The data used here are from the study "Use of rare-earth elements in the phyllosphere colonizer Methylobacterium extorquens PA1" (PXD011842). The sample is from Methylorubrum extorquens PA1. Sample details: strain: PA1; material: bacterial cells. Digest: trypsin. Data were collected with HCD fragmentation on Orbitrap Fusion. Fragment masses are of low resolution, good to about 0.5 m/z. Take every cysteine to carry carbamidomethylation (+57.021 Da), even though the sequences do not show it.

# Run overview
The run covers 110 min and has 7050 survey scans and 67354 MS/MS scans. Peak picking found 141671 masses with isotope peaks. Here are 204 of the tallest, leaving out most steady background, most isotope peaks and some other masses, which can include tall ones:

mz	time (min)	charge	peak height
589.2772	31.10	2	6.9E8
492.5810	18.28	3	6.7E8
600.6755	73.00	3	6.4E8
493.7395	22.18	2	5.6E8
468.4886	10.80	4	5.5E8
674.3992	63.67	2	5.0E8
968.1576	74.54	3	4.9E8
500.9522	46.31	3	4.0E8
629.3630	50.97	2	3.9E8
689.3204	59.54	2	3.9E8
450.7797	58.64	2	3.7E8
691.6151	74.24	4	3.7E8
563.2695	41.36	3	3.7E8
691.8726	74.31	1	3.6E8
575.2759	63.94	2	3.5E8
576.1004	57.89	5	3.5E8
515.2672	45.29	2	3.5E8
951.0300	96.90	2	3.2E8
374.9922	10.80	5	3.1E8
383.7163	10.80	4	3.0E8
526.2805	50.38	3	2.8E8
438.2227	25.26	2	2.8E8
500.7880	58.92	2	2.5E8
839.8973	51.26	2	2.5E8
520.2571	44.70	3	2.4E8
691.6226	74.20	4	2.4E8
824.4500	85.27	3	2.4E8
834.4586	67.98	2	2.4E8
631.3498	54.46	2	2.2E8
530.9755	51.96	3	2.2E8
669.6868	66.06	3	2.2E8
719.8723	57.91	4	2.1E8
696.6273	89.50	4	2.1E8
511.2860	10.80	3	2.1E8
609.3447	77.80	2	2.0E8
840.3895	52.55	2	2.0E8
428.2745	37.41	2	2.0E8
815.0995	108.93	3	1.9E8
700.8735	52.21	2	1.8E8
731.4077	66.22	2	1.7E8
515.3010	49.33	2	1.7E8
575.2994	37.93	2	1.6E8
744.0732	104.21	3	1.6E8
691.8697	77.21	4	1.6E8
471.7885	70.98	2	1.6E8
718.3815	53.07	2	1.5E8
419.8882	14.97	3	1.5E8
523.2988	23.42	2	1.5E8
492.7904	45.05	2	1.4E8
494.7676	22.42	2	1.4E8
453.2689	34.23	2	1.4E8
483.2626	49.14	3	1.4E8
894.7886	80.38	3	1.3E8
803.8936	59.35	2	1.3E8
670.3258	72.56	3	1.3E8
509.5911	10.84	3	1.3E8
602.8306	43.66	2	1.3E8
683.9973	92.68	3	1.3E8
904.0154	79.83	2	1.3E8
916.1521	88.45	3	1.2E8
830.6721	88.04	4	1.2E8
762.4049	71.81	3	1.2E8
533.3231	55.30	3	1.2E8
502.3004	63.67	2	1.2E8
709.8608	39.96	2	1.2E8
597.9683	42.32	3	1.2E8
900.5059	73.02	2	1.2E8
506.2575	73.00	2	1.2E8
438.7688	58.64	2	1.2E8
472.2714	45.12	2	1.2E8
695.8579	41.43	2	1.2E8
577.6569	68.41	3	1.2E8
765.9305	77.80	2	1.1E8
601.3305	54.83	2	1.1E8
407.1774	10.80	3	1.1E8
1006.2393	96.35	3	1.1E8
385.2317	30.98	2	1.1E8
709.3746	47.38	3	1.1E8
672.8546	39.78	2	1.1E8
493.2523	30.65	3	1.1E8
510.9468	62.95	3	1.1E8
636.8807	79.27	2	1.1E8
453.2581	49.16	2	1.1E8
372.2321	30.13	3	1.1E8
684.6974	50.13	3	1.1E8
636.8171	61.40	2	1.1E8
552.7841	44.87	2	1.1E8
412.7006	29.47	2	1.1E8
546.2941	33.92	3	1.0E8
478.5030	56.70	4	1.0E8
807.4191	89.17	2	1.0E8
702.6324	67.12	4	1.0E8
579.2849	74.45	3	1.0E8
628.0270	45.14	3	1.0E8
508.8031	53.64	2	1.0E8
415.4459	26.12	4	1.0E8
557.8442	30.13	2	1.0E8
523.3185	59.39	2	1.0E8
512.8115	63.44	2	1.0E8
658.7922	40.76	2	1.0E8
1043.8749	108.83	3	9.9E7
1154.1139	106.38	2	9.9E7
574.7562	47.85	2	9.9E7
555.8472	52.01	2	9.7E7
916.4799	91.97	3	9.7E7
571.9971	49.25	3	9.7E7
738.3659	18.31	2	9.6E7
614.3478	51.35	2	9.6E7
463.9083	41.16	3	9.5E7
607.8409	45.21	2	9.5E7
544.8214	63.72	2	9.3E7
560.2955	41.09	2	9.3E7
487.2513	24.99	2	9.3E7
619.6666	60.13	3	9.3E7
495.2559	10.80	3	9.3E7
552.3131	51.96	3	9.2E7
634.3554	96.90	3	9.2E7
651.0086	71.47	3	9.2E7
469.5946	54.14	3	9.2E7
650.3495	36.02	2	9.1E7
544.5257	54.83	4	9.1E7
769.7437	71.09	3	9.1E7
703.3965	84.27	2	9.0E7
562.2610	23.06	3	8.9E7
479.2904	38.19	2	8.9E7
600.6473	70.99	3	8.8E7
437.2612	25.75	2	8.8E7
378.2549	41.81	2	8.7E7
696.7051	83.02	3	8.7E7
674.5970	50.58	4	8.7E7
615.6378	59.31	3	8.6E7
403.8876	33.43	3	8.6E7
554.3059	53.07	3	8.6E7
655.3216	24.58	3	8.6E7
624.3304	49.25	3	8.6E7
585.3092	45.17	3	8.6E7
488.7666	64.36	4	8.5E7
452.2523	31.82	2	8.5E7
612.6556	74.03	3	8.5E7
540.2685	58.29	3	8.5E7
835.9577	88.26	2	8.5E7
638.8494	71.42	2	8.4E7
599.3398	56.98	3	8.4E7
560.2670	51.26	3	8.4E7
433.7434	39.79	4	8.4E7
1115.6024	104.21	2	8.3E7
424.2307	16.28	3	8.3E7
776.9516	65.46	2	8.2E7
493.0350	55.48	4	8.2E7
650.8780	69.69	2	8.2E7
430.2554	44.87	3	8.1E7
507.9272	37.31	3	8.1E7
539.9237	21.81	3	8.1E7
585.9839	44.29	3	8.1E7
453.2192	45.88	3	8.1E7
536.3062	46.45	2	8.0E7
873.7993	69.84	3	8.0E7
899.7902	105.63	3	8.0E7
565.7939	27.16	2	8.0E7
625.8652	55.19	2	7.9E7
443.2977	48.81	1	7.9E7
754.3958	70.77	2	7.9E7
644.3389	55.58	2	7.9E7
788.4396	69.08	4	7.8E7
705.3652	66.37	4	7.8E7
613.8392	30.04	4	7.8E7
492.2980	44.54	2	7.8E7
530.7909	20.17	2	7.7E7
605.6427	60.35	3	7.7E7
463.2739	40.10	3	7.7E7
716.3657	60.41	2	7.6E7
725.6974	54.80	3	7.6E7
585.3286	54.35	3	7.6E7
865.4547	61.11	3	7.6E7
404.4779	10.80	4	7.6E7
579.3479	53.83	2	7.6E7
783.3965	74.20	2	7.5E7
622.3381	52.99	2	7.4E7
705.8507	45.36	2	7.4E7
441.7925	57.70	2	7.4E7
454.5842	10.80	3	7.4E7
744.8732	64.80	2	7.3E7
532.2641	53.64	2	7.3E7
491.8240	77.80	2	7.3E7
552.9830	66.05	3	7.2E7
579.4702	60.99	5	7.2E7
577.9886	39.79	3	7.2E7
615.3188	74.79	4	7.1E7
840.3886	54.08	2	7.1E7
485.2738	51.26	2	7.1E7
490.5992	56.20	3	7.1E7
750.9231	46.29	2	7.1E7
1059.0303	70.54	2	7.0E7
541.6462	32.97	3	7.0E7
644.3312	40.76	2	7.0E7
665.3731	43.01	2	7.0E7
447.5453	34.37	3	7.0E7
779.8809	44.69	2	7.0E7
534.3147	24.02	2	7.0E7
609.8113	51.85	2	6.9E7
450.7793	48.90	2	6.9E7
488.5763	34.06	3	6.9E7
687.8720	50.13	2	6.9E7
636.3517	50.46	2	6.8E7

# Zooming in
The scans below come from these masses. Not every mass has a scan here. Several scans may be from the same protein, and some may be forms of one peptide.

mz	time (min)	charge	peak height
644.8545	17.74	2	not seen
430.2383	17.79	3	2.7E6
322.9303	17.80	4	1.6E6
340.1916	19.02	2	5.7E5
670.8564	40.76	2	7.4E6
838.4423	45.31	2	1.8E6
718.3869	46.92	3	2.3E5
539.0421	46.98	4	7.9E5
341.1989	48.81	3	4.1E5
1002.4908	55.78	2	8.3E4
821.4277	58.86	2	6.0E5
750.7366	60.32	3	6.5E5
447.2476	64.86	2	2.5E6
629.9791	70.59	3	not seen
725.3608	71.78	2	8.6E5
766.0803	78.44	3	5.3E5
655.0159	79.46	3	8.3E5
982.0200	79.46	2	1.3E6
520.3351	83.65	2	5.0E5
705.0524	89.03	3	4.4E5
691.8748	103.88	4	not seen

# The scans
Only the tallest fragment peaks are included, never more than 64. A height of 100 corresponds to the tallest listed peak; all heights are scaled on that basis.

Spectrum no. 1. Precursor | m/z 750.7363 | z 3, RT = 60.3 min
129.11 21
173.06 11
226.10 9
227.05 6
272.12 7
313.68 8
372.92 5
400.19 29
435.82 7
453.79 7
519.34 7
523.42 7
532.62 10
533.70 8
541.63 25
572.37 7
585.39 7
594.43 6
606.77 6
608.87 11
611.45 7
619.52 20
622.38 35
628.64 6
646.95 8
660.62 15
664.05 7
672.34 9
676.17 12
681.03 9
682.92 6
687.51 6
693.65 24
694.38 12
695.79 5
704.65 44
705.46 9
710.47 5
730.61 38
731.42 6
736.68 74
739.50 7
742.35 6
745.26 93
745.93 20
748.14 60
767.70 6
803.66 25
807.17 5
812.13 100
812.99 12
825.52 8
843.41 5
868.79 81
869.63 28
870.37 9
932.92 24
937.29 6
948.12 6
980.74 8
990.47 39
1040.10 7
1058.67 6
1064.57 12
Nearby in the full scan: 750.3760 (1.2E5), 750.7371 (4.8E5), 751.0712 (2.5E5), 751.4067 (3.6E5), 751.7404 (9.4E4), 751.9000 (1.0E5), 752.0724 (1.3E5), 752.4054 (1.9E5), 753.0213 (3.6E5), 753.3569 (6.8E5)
Candidate: (+43.01)-EVDKLQSGLGVPGGSRNPLGAR 75%; else something unlisted 25%
Protein: L,D-transpeptidase (KEC54_01260, A0A1P8QLA1, Methylorubrum extorquens), if the peptide is right
Assigned peaks: 173.06 b1; 272.12 b2; 435.82 y8++; 541.63 y11++ or y17+++; 585.39 b11++; 619.52 y13++; 622.38 y19+++; 660.62 y20+++; 676.17 y14++; 693.65 y21+++; 704.65 y15++; 748.14 y16++; 803.66 b16-H2O++ or y17-NH3++; 812.13 y17++; 825.52 b7-H2O; 843.41 b7; 868.79 y18++; 870.37 y8; 932.92 y19++; 990.47 y20++; 1064.57 y11-NH3

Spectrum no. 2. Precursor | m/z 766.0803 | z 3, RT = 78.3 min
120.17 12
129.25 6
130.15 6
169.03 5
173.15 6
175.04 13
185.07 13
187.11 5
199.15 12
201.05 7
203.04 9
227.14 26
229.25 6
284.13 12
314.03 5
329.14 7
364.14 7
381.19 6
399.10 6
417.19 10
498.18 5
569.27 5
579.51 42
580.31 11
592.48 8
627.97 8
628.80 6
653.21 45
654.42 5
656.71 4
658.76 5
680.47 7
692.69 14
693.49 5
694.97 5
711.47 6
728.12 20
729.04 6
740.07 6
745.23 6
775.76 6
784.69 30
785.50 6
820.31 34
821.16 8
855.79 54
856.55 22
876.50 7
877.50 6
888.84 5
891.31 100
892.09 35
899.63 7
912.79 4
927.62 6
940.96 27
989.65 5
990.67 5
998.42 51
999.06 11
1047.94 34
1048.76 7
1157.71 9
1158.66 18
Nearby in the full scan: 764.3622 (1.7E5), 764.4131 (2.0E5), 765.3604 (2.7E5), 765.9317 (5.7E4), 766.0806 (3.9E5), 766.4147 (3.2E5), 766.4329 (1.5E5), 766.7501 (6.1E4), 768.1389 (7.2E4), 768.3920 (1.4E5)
Candidate: TTVDVAAALAEAGARPLVATEGGR 99%
Protein: Glycosyltransferase family 4 protein (KEC54_09310, A0AAX3WNB9, Methylorubrum extorquens)
Assigned peaks: 175.04 y1; 185.07 b2-H2O; 203.04 b2; 284.13 b3-H2O; 399.10 b4-H2O; 417.19 b4; 498.18 b5-H2O; 569.27 b6-H2O; 592.48 y12++; 627.97 y13++; 692.69 y14++ or y22-H2O+++; 728.12 y15++; 784.69 y16++; 820.31 y17++; 855.79 y18++; 891.31 y19++; 899.63 y9; 940.96 y20++; 998.42 y21++; 1047.94 y22++

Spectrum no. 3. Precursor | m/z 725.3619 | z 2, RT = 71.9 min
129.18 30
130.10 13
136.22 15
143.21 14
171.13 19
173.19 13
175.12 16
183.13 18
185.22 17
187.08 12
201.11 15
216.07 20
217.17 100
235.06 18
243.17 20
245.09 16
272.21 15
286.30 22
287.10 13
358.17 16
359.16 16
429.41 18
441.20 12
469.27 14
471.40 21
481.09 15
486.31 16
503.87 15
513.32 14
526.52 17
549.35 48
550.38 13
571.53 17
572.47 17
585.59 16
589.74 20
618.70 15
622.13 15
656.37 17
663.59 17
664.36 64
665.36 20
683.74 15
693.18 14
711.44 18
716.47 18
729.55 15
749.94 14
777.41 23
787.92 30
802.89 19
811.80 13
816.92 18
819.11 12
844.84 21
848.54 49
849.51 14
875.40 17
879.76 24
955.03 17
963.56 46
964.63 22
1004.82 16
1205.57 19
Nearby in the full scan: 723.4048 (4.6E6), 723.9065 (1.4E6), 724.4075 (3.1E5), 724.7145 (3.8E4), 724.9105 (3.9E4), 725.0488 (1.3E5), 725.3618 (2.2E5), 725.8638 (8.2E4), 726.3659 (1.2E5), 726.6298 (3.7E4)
Candidate: MINQDAIDLFNR 99%
Protein: L,D-transpeptidase (KEC54_01260, A0A1P8QLA1, Methylorubrum extorquens)
Assigned peaks: 175.12 y1; 217.17 a2; 245.09 b2; 359.16 b3; 469.27 b4-H2O; 549.35 y4; 550.38 y4 isotope; 656.37 b6-NH3; 664.36 y5; 665.36 y5 isotope; 716.47 precursor-H2O++; 777.41 y6; 848.54 y7; 849.51 y7 isotope; 963.56 y8; 964.63 y8 isotope; 1205.57 y10

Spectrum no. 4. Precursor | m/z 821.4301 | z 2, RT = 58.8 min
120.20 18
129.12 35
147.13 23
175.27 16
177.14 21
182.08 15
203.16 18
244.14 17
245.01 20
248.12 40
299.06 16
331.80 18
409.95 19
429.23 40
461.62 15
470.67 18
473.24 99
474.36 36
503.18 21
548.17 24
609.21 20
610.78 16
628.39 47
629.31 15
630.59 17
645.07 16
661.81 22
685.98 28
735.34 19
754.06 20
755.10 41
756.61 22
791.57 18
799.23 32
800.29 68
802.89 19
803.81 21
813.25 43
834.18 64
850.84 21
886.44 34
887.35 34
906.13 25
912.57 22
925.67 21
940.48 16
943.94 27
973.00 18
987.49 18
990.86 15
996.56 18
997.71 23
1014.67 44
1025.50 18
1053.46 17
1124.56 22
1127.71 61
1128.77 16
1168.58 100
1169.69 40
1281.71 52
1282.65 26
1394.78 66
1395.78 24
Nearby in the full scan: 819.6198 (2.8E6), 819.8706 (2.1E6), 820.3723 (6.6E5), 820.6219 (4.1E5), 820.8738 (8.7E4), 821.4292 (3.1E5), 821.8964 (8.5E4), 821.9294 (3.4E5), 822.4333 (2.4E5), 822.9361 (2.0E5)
Candidate: (+43.01)-EVDKLQSGLGVPGGSR 65%; else something unlisted 35%
Protein: L,D-transpeptidase (KEC54_01260, A0A1P8QLA1, Methylorubrum extorquens), if the peptide is right
Assigned peaks: 175.27 y1; 244.14 a2; 473.24 y5; 474.36 y5 isotope; 628.39 b5; 685.98 y14++; 756.61 b6; 799.23 y9; 886.44 y10; 996.56 b9-NH3 or y11-H2O; 1014.67 y11; 1053.46 b10-NH3; 1127.71 y12; 1128.77 y12 isotope

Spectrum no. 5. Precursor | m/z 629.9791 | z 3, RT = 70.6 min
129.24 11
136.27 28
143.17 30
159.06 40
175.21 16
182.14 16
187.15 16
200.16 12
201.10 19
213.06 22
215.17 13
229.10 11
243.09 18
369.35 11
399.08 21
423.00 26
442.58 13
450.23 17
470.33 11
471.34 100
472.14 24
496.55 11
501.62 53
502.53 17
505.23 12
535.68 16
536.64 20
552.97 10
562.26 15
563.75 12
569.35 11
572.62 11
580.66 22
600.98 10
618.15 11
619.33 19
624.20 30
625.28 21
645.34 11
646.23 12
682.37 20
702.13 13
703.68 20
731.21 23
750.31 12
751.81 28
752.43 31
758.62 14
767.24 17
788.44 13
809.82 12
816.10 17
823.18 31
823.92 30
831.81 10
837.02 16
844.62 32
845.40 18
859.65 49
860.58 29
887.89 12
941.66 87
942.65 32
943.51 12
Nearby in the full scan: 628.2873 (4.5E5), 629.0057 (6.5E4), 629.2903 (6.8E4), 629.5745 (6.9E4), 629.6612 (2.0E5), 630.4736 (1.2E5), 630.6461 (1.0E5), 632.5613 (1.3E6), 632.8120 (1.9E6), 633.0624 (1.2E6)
Candidate: QAWPDWYPPKEMIAR 99%
Protein: L,D-transpeptidase (KEC54_01260, A0A1P8QLA1, Methylorubrum extorquens)
Assigned peaks: 136.27 immonium Y; 159.06 immonium W; 175.21 y1; 182.14 b2-H2O; 200.16 b2; 229.10 y2-NH3; 423.00 y7++; 471.34 y8++; 501.62 y12+++; 552.97 y9++; 619.33 y5; 624.20 precursor-H2O+++; 646.23 y10++; 703.68 y11++; 751.81 y12++; 844.62 y7; 941.66 y8; 942.65 y8 isotope

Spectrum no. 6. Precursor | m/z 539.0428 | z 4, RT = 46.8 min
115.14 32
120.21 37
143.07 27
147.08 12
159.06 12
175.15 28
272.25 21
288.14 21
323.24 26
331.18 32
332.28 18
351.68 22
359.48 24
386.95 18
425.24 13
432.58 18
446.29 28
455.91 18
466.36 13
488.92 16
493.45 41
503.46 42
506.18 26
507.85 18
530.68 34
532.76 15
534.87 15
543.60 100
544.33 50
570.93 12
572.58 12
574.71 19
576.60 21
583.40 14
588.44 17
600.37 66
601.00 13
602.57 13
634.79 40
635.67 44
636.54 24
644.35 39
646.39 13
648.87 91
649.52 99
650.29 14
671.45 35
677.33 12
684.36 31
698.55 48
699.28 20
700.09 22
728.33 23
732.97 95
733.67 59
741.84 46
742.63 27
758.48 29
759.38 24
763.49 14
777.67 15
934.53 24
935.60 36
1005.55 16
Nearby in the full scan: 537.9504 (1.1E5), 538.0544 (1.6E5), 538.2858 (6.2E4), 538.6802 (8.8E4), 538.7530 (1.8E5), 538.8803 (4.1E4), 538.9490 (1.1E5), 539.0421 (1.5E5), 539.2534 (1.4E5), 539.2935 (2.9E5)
Candidate: IREFARPDTPIVSAGPDGVR 99%
Protein: a variant or close relative of Cytidine deaminase (cdd, A0AAX3W9H5, Methylorubrum extorquens)
Assigned peaks: 120.21 immonium F; 175.15 y1; 272.25 y5++; 331.18 y3; 446.29 y4; 493.45 b8++; 583.40 b10-H2O++ or y6-NH3; 600.37 y6; 648.87 b11++; 671.45 y7; 698.55 b12++; 732.97 b13-H2O++; 741.84 b13++; 758.48 y8; 777.67 b14++

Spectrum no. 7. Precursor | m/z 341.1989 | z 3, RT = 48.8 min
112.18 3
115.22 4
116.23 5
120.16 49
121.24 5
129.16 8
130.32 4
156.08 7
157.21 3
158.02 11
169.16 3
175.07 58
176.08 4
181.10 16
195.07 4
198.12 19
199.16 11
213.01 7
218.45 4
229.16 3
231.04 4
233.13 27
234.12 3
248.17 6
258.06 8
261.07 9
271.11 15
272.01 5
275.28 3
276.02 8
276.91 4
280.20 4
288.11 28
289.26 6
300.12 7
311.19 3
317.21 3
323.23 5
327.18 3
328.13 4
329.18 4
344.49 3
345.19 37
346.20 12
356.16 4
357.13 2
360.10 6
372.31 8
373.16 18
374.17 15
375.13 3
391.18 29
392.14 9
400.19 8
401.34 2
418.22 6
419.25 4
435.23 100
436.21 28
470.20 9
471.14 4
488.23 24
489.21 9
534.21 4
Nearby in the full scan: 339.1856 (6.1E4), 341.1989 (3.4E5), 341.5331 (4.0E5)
Candidate: KFDPVFLR 99%
Protein: L,D-transpeptidase (KEC54_01260, A0A1P8QLA1, Methylorubrum extorquens)
Assigned peaks: 120.16 immonium F; 158.02 y1-NH3; 175.07 y1; 248.17 a2; 271.11 y2-NH3; 288.11 y2; 373.16 b3-H2O; 391.18 b3; 392.14 b3 isotope; 435.23 y3; 436.21 y3 isotope; 470.20 b4-H2O; 471.14 b4-H2O isotope; 488.23 b4; 489.21 b4 isotope; 534.21 y4

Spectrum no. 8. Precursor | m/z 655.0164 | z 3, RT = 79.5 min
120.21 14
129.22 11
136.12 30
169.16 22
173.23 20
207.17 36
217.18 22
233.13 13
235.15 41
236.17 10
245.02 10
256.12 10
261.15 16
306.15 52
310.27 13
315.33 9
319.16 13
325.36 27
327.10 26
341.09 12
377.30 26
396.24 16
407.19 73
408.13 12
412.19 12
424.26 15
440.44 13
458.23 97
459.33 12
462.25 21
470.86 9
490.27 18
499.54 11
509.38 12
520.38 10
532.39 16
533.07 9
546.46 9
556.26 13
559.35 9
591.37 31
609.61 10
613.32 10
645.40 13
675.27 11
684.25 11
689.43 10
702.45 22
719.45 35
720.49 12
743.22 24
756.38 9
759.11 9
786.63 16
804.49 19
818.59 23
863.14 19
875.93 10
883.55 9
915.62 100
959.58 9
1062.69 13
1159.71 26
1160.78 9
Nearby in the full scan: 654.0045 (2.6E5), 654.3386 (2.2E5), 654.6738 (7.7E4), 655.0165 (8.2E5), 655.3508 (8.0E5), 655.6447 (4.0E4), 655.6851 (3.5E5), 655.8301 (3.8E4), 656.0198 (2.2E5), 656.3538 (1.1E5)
Candidate: AYAAIANEPFPVQAIPYK 99%
Protein: L,D-transpeptidase (KEC54_01260, A0A1P8QLA1, Methylorubrum extorquens)
Assigned peaks: 120.21 immonium F; 136.12 immonium Y; 207.17 a2; 217.18 b2-H2O; 235.15 b2; 306.15 b3; 310.27 y2; 377.30 b4; 407.19 y3; 408.13 y3 isotope; 458.23 y8++; 490.27 b5; 520.38 y4; 591.37 y5; 719.45 y6; 720.49 y6 isotope; 804.49 b8; 818.59 y7 or b16-H2O++; 915.62 y8; 1062.69 y9; 1159.71 y10; 1160.78 y10 isotope

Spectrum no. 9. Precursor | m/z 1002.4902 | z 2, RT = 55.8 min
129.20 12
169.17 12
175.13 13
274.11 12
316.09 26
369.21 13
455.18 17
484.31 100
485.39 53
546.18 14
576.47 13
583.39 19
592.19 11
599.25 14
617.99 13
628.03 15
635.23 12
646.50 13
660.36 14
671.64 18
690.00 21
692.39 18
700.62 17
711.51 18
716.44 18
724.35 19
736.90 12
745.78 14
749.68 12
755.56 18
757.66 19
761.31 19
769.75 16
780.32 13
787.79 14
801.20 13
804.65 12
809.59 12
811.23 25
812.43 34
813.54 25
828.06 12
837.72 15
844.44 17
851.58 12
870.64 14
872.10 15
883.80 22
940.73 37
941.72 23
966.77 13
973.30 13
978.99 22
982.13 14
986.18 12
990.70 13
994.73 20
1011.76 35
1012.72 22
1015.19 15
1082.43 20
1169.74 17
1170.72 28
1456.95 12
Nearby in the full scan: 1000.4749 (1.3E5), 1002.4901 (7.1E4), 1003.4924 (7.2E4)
Candidate: MTGEESAESAAGAGTAVPLVR 99%
Protein: 4'-phosphopantetheinyl transferase superfamily protein (KEC54_08585, A0AAX3WNE9, Methylorubrum extorquens)
Assigned peaks: 175.13 y1; 274.11 y2; 369.21 y3-H2O; 484.31 y4; 583.39 y5; 635.23 b6; 755.56 y7; 812.43 y8; 883.80 y9; 940.73 y10; 941.72 y10 isotope; 1011.76 y11; 1012.72 y11 isotope; 1082.43 y12; 1169.74 y13; 1456.95 y16

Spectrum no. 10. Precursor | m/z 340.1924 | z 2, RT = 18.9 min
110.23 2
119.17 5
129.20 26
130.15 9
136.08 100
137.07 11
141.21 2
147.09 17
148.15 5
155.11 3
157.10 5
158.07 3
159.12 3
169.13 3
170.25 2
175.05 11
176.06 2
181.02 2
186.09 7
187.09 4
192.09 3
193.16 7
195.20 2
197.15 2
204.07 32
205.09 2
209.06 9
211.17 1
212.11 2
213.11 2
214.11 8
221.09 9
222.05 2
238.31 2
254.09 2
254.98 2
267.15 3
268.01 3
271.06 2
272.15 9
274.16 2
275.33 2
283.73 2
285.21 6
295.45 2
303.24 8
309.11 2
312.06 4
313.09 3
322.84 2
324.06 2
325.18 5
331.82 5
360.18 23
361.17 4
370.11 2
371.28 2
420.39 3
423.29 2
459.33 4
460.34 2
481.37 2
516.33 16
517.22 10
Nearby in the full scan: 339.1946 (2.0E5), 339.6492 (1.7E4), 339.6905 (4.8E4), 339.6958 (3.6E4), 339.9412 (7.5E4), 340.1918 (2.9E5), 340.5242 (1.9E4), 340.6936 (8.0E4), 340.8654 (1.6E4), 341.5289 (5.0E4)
Candidate: YGVGVGK 99%
Protein: L,D-transpeptidase (KEC54_01260, A0A1P8QLA1, Methylorubrum extorquens)
Assigned peaks: 147.09 y1; 186.09 y2-H2O; 193.16 a2; 204.07 y2; 221.09 b2; 285.21 y3-H2O; 303.24 y3; 360.18 y4; 361.17 y4 isotope; 459.33 y5; 516.33 y6

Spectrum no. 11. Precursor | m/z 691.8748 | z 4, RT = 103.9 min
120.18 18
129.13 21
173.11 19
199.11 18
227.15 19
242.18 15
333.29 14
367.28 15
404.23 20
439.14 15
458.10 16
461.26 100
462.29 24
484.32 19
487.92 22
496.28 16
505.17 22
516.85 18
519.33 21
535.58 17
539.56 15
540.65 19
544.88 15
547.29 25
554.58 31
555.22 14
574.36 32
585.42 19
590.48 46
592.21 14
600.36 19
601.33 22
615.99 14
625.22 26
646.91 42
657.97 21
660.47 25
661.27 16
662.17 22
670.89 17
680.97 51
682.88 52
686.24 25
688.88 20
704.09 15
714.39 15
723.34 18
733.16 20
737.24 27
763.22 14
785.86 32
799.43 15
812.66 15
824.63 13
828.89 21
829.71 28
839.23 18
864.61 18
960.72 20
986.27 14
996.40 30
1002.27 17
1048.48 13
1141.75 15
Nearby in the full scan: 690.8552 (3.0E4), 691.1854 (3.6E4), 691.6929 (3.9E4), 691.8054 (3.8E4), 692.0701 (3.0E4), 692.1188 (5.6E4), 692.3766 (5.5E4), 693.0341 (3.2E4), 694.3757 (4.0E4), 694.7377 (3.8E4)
Candidate: TGWRVPPGDAAALAEALKDALSLGASAR 99%
Protein: Glycosyltransferase family 4 protein (KEC54_09310, A0AAX3WNB9, Methylorubrum extorquens)
Assigned peaks: 333.29 y3; 404.23 y4; 461.26 y5; 462.29 y5 isotope; 519.33 b10++; 544.88 y11++; 554.58 b11++; 574.36 y6; 590.48 b12++; 600.36 b5; 601.33 y12++; 646.91 b13++; 657.97 y21+++; 737.24 y15++; 828.89 y17++; 839.23 b17++; 864.61 y18++; 960.72 b19++ or y10; 986.27 y21++; 996.40 b20++

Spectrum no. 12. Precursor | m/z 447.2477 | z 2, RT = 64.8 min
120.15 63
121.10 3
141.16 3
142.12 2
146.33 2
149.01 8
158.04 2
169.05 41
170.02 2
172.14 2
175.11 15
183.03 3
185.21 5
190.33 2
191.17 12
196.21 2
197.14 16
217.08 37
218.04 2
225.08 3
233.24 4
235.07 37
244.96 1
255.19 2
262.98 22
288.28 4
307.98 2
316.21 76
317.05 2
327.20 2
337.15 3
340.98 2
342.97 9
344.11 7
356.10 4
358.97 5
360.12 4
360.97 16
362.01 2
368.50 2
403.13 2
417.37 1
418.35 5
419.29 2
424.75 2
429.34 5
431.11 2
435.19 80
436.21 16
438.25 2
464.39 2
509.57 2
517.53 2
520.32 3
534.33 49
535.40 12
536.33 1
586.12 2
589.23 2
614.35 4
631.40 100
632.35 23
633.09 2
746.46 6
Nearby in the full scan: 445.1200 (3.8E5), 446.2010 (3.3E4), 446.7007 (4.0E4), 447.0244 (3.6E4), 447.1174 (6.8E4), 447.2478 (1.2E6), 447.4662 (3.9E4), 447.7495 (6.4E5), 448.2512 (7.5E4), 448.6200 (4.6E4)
Against scan 7, the neutral mass is about 128.09 Da lighter. The peaks in common include scan 7's y1, y2, y3 and y4. Moved by the same mass: that scan's b3 to 262.98 (b2 here).
Candidate: FDPVFLR 99%
Protein: L,D-transpeptidase (KEC54_01260, A0A1P8QLA1, Methylorubrum extorquens)
Assigned peaks: 175.11 y1; 235.07 a2; 262.98 b2; 288.28 y2; 316.21 y5++; 418.35 y3-NH3; 419.29 y3-NH3 isotope; 435.19 y3; 436.21 y3 isotope; 534.33 y4; 535.40 y4 isotope; 614.35 y5-NH3; 631.40 y5; 632.35 y5 isotope; 746.46 y6

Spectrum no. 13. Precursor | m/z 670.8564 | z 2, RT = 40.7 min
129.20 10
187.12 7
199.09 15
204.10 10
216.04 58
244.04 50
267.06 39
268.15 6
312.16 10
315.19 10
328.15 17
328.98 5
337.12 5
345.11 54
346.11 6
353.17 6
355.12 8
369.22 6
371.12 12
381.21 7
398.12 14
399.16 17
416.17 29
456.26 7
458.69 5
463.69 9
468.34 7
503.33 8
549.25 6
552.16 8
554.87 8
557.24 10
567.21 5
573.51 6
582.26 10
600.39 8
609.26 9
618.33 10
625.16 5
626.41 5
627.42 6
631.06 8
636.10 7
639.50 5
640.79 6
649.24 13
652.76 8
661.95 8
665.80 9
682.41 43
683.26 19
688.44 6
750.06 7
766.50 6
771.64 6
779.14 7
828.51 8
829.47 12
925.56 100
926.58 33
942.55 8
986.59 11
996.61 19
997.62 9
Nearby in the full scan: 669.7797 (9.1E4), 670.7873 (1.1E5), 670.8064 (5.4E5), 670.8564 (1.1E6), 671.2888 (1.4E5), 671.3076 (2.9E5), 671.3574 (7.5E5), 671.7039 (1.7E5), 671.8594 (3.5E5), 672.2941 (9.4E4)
Candidate: TNEAPGTIVVDPK 99%
Protein: L,D-transpeptidase (KEC54_01260, A0A1P8QLA1, Methylorubrum extorquens)
Assigned peaks: 129.20 y1-H2O; 199.09 b2-NH3; 216.04 b2; 244.04 y2; 328.15 b3-NH3; 345.11 b3; 398.12 b4-H2O; 399.16 b4-NH3; 416.17 b4; 552.16 b6-H2O; 557.24 y5; 661.95 precursor-H2O++; 766.50 b8-H2O; 828.51 y8; 925.56 y9; 926.58 y9 isotope; 996.61 y10; 997.62 y10 isotope

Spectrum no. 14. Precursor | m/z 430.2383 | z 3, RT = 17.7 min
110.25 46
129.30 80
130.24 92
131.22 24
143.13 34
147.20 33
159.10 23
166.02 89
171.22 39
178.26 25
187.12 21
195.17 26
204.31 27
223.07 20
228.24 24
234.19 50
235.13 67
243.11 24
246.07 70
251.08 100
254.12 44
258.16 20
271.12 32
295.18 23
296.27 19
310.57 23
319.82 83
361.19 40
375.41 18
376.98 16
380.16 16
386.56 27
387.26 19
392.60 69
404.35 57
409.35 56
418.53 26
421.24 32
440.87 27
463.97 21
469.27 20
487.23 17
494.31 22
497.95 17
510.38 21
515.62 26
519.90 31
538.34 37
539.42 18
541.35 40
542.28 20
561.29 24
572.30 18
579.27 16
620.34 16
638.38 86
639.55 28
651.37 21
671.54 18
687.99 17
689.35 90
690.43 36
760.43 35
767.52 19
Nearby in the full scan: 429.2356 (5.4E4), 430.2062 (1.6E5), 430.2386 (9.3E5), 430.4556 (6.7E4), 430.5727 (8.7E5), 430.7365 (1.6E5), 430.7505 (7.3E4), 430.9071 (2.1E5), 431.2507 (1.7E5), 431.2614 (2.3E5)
Candidate: IHGTLEPHSIGK 99%
Protein: L,D-transpeptidase (KEC54_01260, A0A1P8QLA1, Methylorubrum extorquens)
Assigned peaks: 110.25 immonium H; 147.20 y1; 187.12 y2-NH3; 204.31 y2; 319.82 y6++; 387.26 y4-NH3; 392.60 y11+++; 404.35 y4; 409.35 b4; 440.87 y8++; 519.90 y10++; 541.35 y5; 638.38 y6; 639.55 y6 isotope; 651.37 b6; 767.52 y7

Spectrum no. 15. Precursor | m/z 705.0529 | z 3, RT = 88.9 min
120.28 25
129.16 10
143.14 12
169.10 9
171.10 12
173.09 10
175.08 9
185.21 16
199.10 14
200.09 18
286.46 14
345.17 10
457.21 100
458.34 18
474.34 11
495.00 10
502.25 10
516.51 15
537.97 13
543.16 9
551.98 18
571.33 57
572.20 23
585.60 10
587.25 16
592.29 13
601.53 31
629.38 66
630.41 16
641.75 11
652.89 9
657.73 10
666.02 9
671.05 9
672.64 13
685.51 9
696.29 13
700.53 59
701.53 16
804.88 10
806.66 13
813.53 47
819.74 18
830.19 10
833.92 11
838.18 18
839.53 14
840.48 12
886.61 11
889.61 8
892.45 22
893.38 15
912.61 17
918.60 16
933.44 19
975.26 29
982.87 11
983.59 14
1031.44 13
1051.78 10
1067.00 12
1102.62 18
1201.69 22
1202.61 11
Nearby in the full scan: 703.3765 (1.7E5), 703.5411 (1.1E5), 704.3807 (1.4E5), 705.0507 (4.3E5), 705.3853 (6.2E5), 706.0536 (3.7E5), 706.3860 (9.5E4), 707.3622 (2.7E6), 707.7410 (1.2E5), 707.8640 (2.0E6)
Candidate: LRDLGLTDFAVVLAGDPQGR 99%
Protein: Glycosyltransferase family 4 protein (KEC54_09310, A0AAX3WNB9, Methylorubrum extorquens)
Assigned peaks: 120.28 immonium F; 175.08 y1; 457.21 y4; 458.34 y4 isotope; 516.51 b9++; 551.98 b10++; 601.53 b11++; 629.38 y6; 630.41 y6 isotope; 700.53 y7; 701.53 y7 isotope; 813.53 y8; 912.61 y9; 1031.44 b9; 1102.62 b10; 1201.69 b11; 1202.61 b11 isotope

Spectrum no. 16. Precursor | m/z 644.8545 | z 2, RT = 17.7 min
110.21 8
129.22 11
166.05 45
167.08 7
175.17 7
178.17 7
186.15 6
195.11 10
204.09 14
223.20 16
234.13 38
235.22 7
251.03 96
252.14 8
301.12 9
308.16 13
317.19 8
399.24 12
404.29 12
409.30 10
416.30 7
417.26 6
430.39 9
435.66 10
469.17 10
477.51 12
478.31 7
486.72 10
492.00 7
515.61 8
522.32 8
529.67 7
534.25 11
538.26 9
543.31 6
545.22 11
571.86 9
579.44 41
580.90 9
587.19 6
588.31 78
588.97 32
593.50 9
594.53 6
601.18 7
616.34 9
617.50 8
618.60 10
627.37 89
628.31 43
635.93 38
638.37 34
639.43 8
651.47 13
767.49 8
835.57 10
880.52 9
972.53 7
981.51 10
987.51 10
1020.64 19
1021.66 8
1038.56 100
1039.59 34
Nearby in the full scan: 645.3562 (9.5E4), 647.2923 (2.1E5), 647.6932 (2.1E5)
Same neutral mass as scan 14, in a different charge state and at about the same time. The peaks in common include scan 14's b4, b6, y2, y4, y6 and y7.
Candidate: IHGTLEPHSIGK 99%
Protein: L,D-transpeptidase (KEC54_01260, A0A1P8QLA1, Methylorubrum extorquens)
Assigned peaks: 110.21 immonium H; 186.15 y2-H2O; 204.09 y2; 223.20 a2; 251.03 b2; 308.16 b3; 317.19 y3; 404.29 y4; 409.30 b4; 486.72 b9++; 522.32 b5; 543.31 b10++; 571.86 b11++; 588.31 y11++; 635.93 precursor-H2O++; 638.37 y6; 639.43 y6 isotope; 651.47 b6; 767.49 y7; 880.52 y8; 972.53 b9; 981.51 y9; 1038.56 y10; 1039.59 y10 isotope

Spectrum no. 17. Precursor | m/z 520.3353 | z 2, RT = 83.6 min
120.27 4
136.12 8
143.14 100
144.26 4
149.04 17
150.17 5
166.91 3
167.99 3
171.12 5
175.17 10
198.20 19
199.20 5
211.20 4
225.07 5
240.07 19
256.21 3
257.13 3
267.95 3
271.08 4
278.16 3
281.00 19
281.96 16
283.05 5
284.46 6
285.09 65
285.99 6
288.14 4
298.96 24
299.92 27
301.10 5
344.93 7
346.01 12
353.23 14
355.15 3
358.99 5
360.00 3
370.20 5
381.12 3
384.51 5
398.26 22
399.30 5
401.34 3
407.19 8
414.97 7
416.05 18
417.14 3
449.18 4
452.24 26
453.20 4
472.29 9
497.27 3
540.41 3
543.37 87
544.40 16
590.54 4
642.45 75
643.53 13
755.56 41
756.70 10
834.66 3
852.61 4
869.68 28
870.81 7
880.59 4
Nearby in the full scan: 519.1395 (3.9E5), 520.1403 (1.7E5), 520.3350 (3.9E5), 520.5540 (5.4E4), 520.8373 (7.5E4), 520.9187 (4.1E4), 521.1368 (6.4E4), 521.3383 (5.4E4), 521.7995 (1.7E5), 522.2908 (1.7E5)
Candidate: no peptide assigned

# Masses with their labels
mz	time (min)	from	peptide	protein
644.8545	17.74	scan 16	IHGTLEPHSIGK	L,D-transpeptidase (A0A1P8QLA1)
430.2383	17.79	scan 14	IHGTLEPHSIGK	L,D-transpeptidase (A0A1P8QLA1)
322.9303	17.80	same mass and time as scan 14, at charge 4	IHGTLEPHSIGK	L,D-transpeptidase (A0A1P8QLA1)
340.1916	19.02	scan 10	YGVGVGK	L,D-transpeptidase (A0A1P8QLA1)
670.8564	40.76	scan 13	TNEAPGTIVVDPK	L,D-transpeptidase (A0A1P8QLA1)
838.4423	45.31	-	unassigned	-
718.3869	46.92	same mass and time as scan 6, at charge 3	IREFARPDTPIVSAGPDGVR	a variant or close relative of cdd
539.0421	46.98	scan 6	IREFARPDTPIVSAGPDGVR	a variant or close relative of cdd
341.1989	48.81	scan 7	KFDPVFLR	L,D-transpeptidase (A0A1P8QLA1)
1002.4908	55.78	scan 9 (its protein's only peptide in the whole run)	MTGEESAESAAGAGTAVPLVR	4'-phosphopantetheinyl transferase superfamily protein (A0AAX3WNE9) (rests on one peptide)
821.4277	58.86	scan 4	(+43.01)-EVDKLQSGLGVPGGSR (uncertain)	L,D-transpeptidase (A0A1P8QLA1), if the peptide is right
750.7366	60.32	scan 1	(+43.01)-EVDKLQSGLGVPGGSRNPLGAR (uncertain)	L,D-transpeptidase (A0A1P8QLA1), if the peptide is right
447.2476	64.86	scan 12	FDPVFLR	L,D-transpeptidase (A0A1P8QLA1)
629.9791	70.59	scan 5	QAWPDWYPPKEMIAR	L,D-transpeptidase (A0A1P8QLA1)
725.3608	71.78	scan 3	MINQDAIDLFNR	L,D-transpeptidase (A0A1P8QLA1)
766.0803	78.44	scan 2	TTVDVAAALAEAGARPLVATEGGR	Glycosyltransferase family 4 protein (A0AAX3WNB9)
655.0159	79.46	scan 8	AYAAIANEPFPVQAIPYK	L,D-transpeptidase (A0A1P8QLA1)
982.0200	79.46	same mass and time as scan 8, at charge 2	AYAAIANEPFPVQAIPYK	L,D-transpeptidase (A0A1P8QLA1)
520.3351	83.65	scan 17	unassigned	-
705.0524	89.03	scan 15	LRDLGLTDFAVVLAGDPQGR	Glycosyltransferase family 4 protein (A0AAX3WNB9)
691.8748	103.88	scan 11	TGWRVPPGDAAALAEALKDALSLGASAR	Glycosyltransferase family 4 protein (A0AAX3WNB9)

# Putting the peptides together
- Scans 2, 11 and 15: 3 peptides of Glycosyltransferase family 4 protein (KEC54_09310, A0AAX3WNB9, Methylorubrum extorquens). These scans cover residues 39-62, 239-258 and 345-372 of its 409 residues.
- Scans 3, 5, 7, 8, 10, 12, 13, 14 and 16: 8 peptides of L,D-transpeptidase (KEC54_01260, A0A1P8QLA1, Methylorubrum extorquens). These scans cover residues 125-150, 157-169, 185-191, 206-220, 263-274 and 283-294 of its 305 residues. Scans 1 and 4 may belong here too.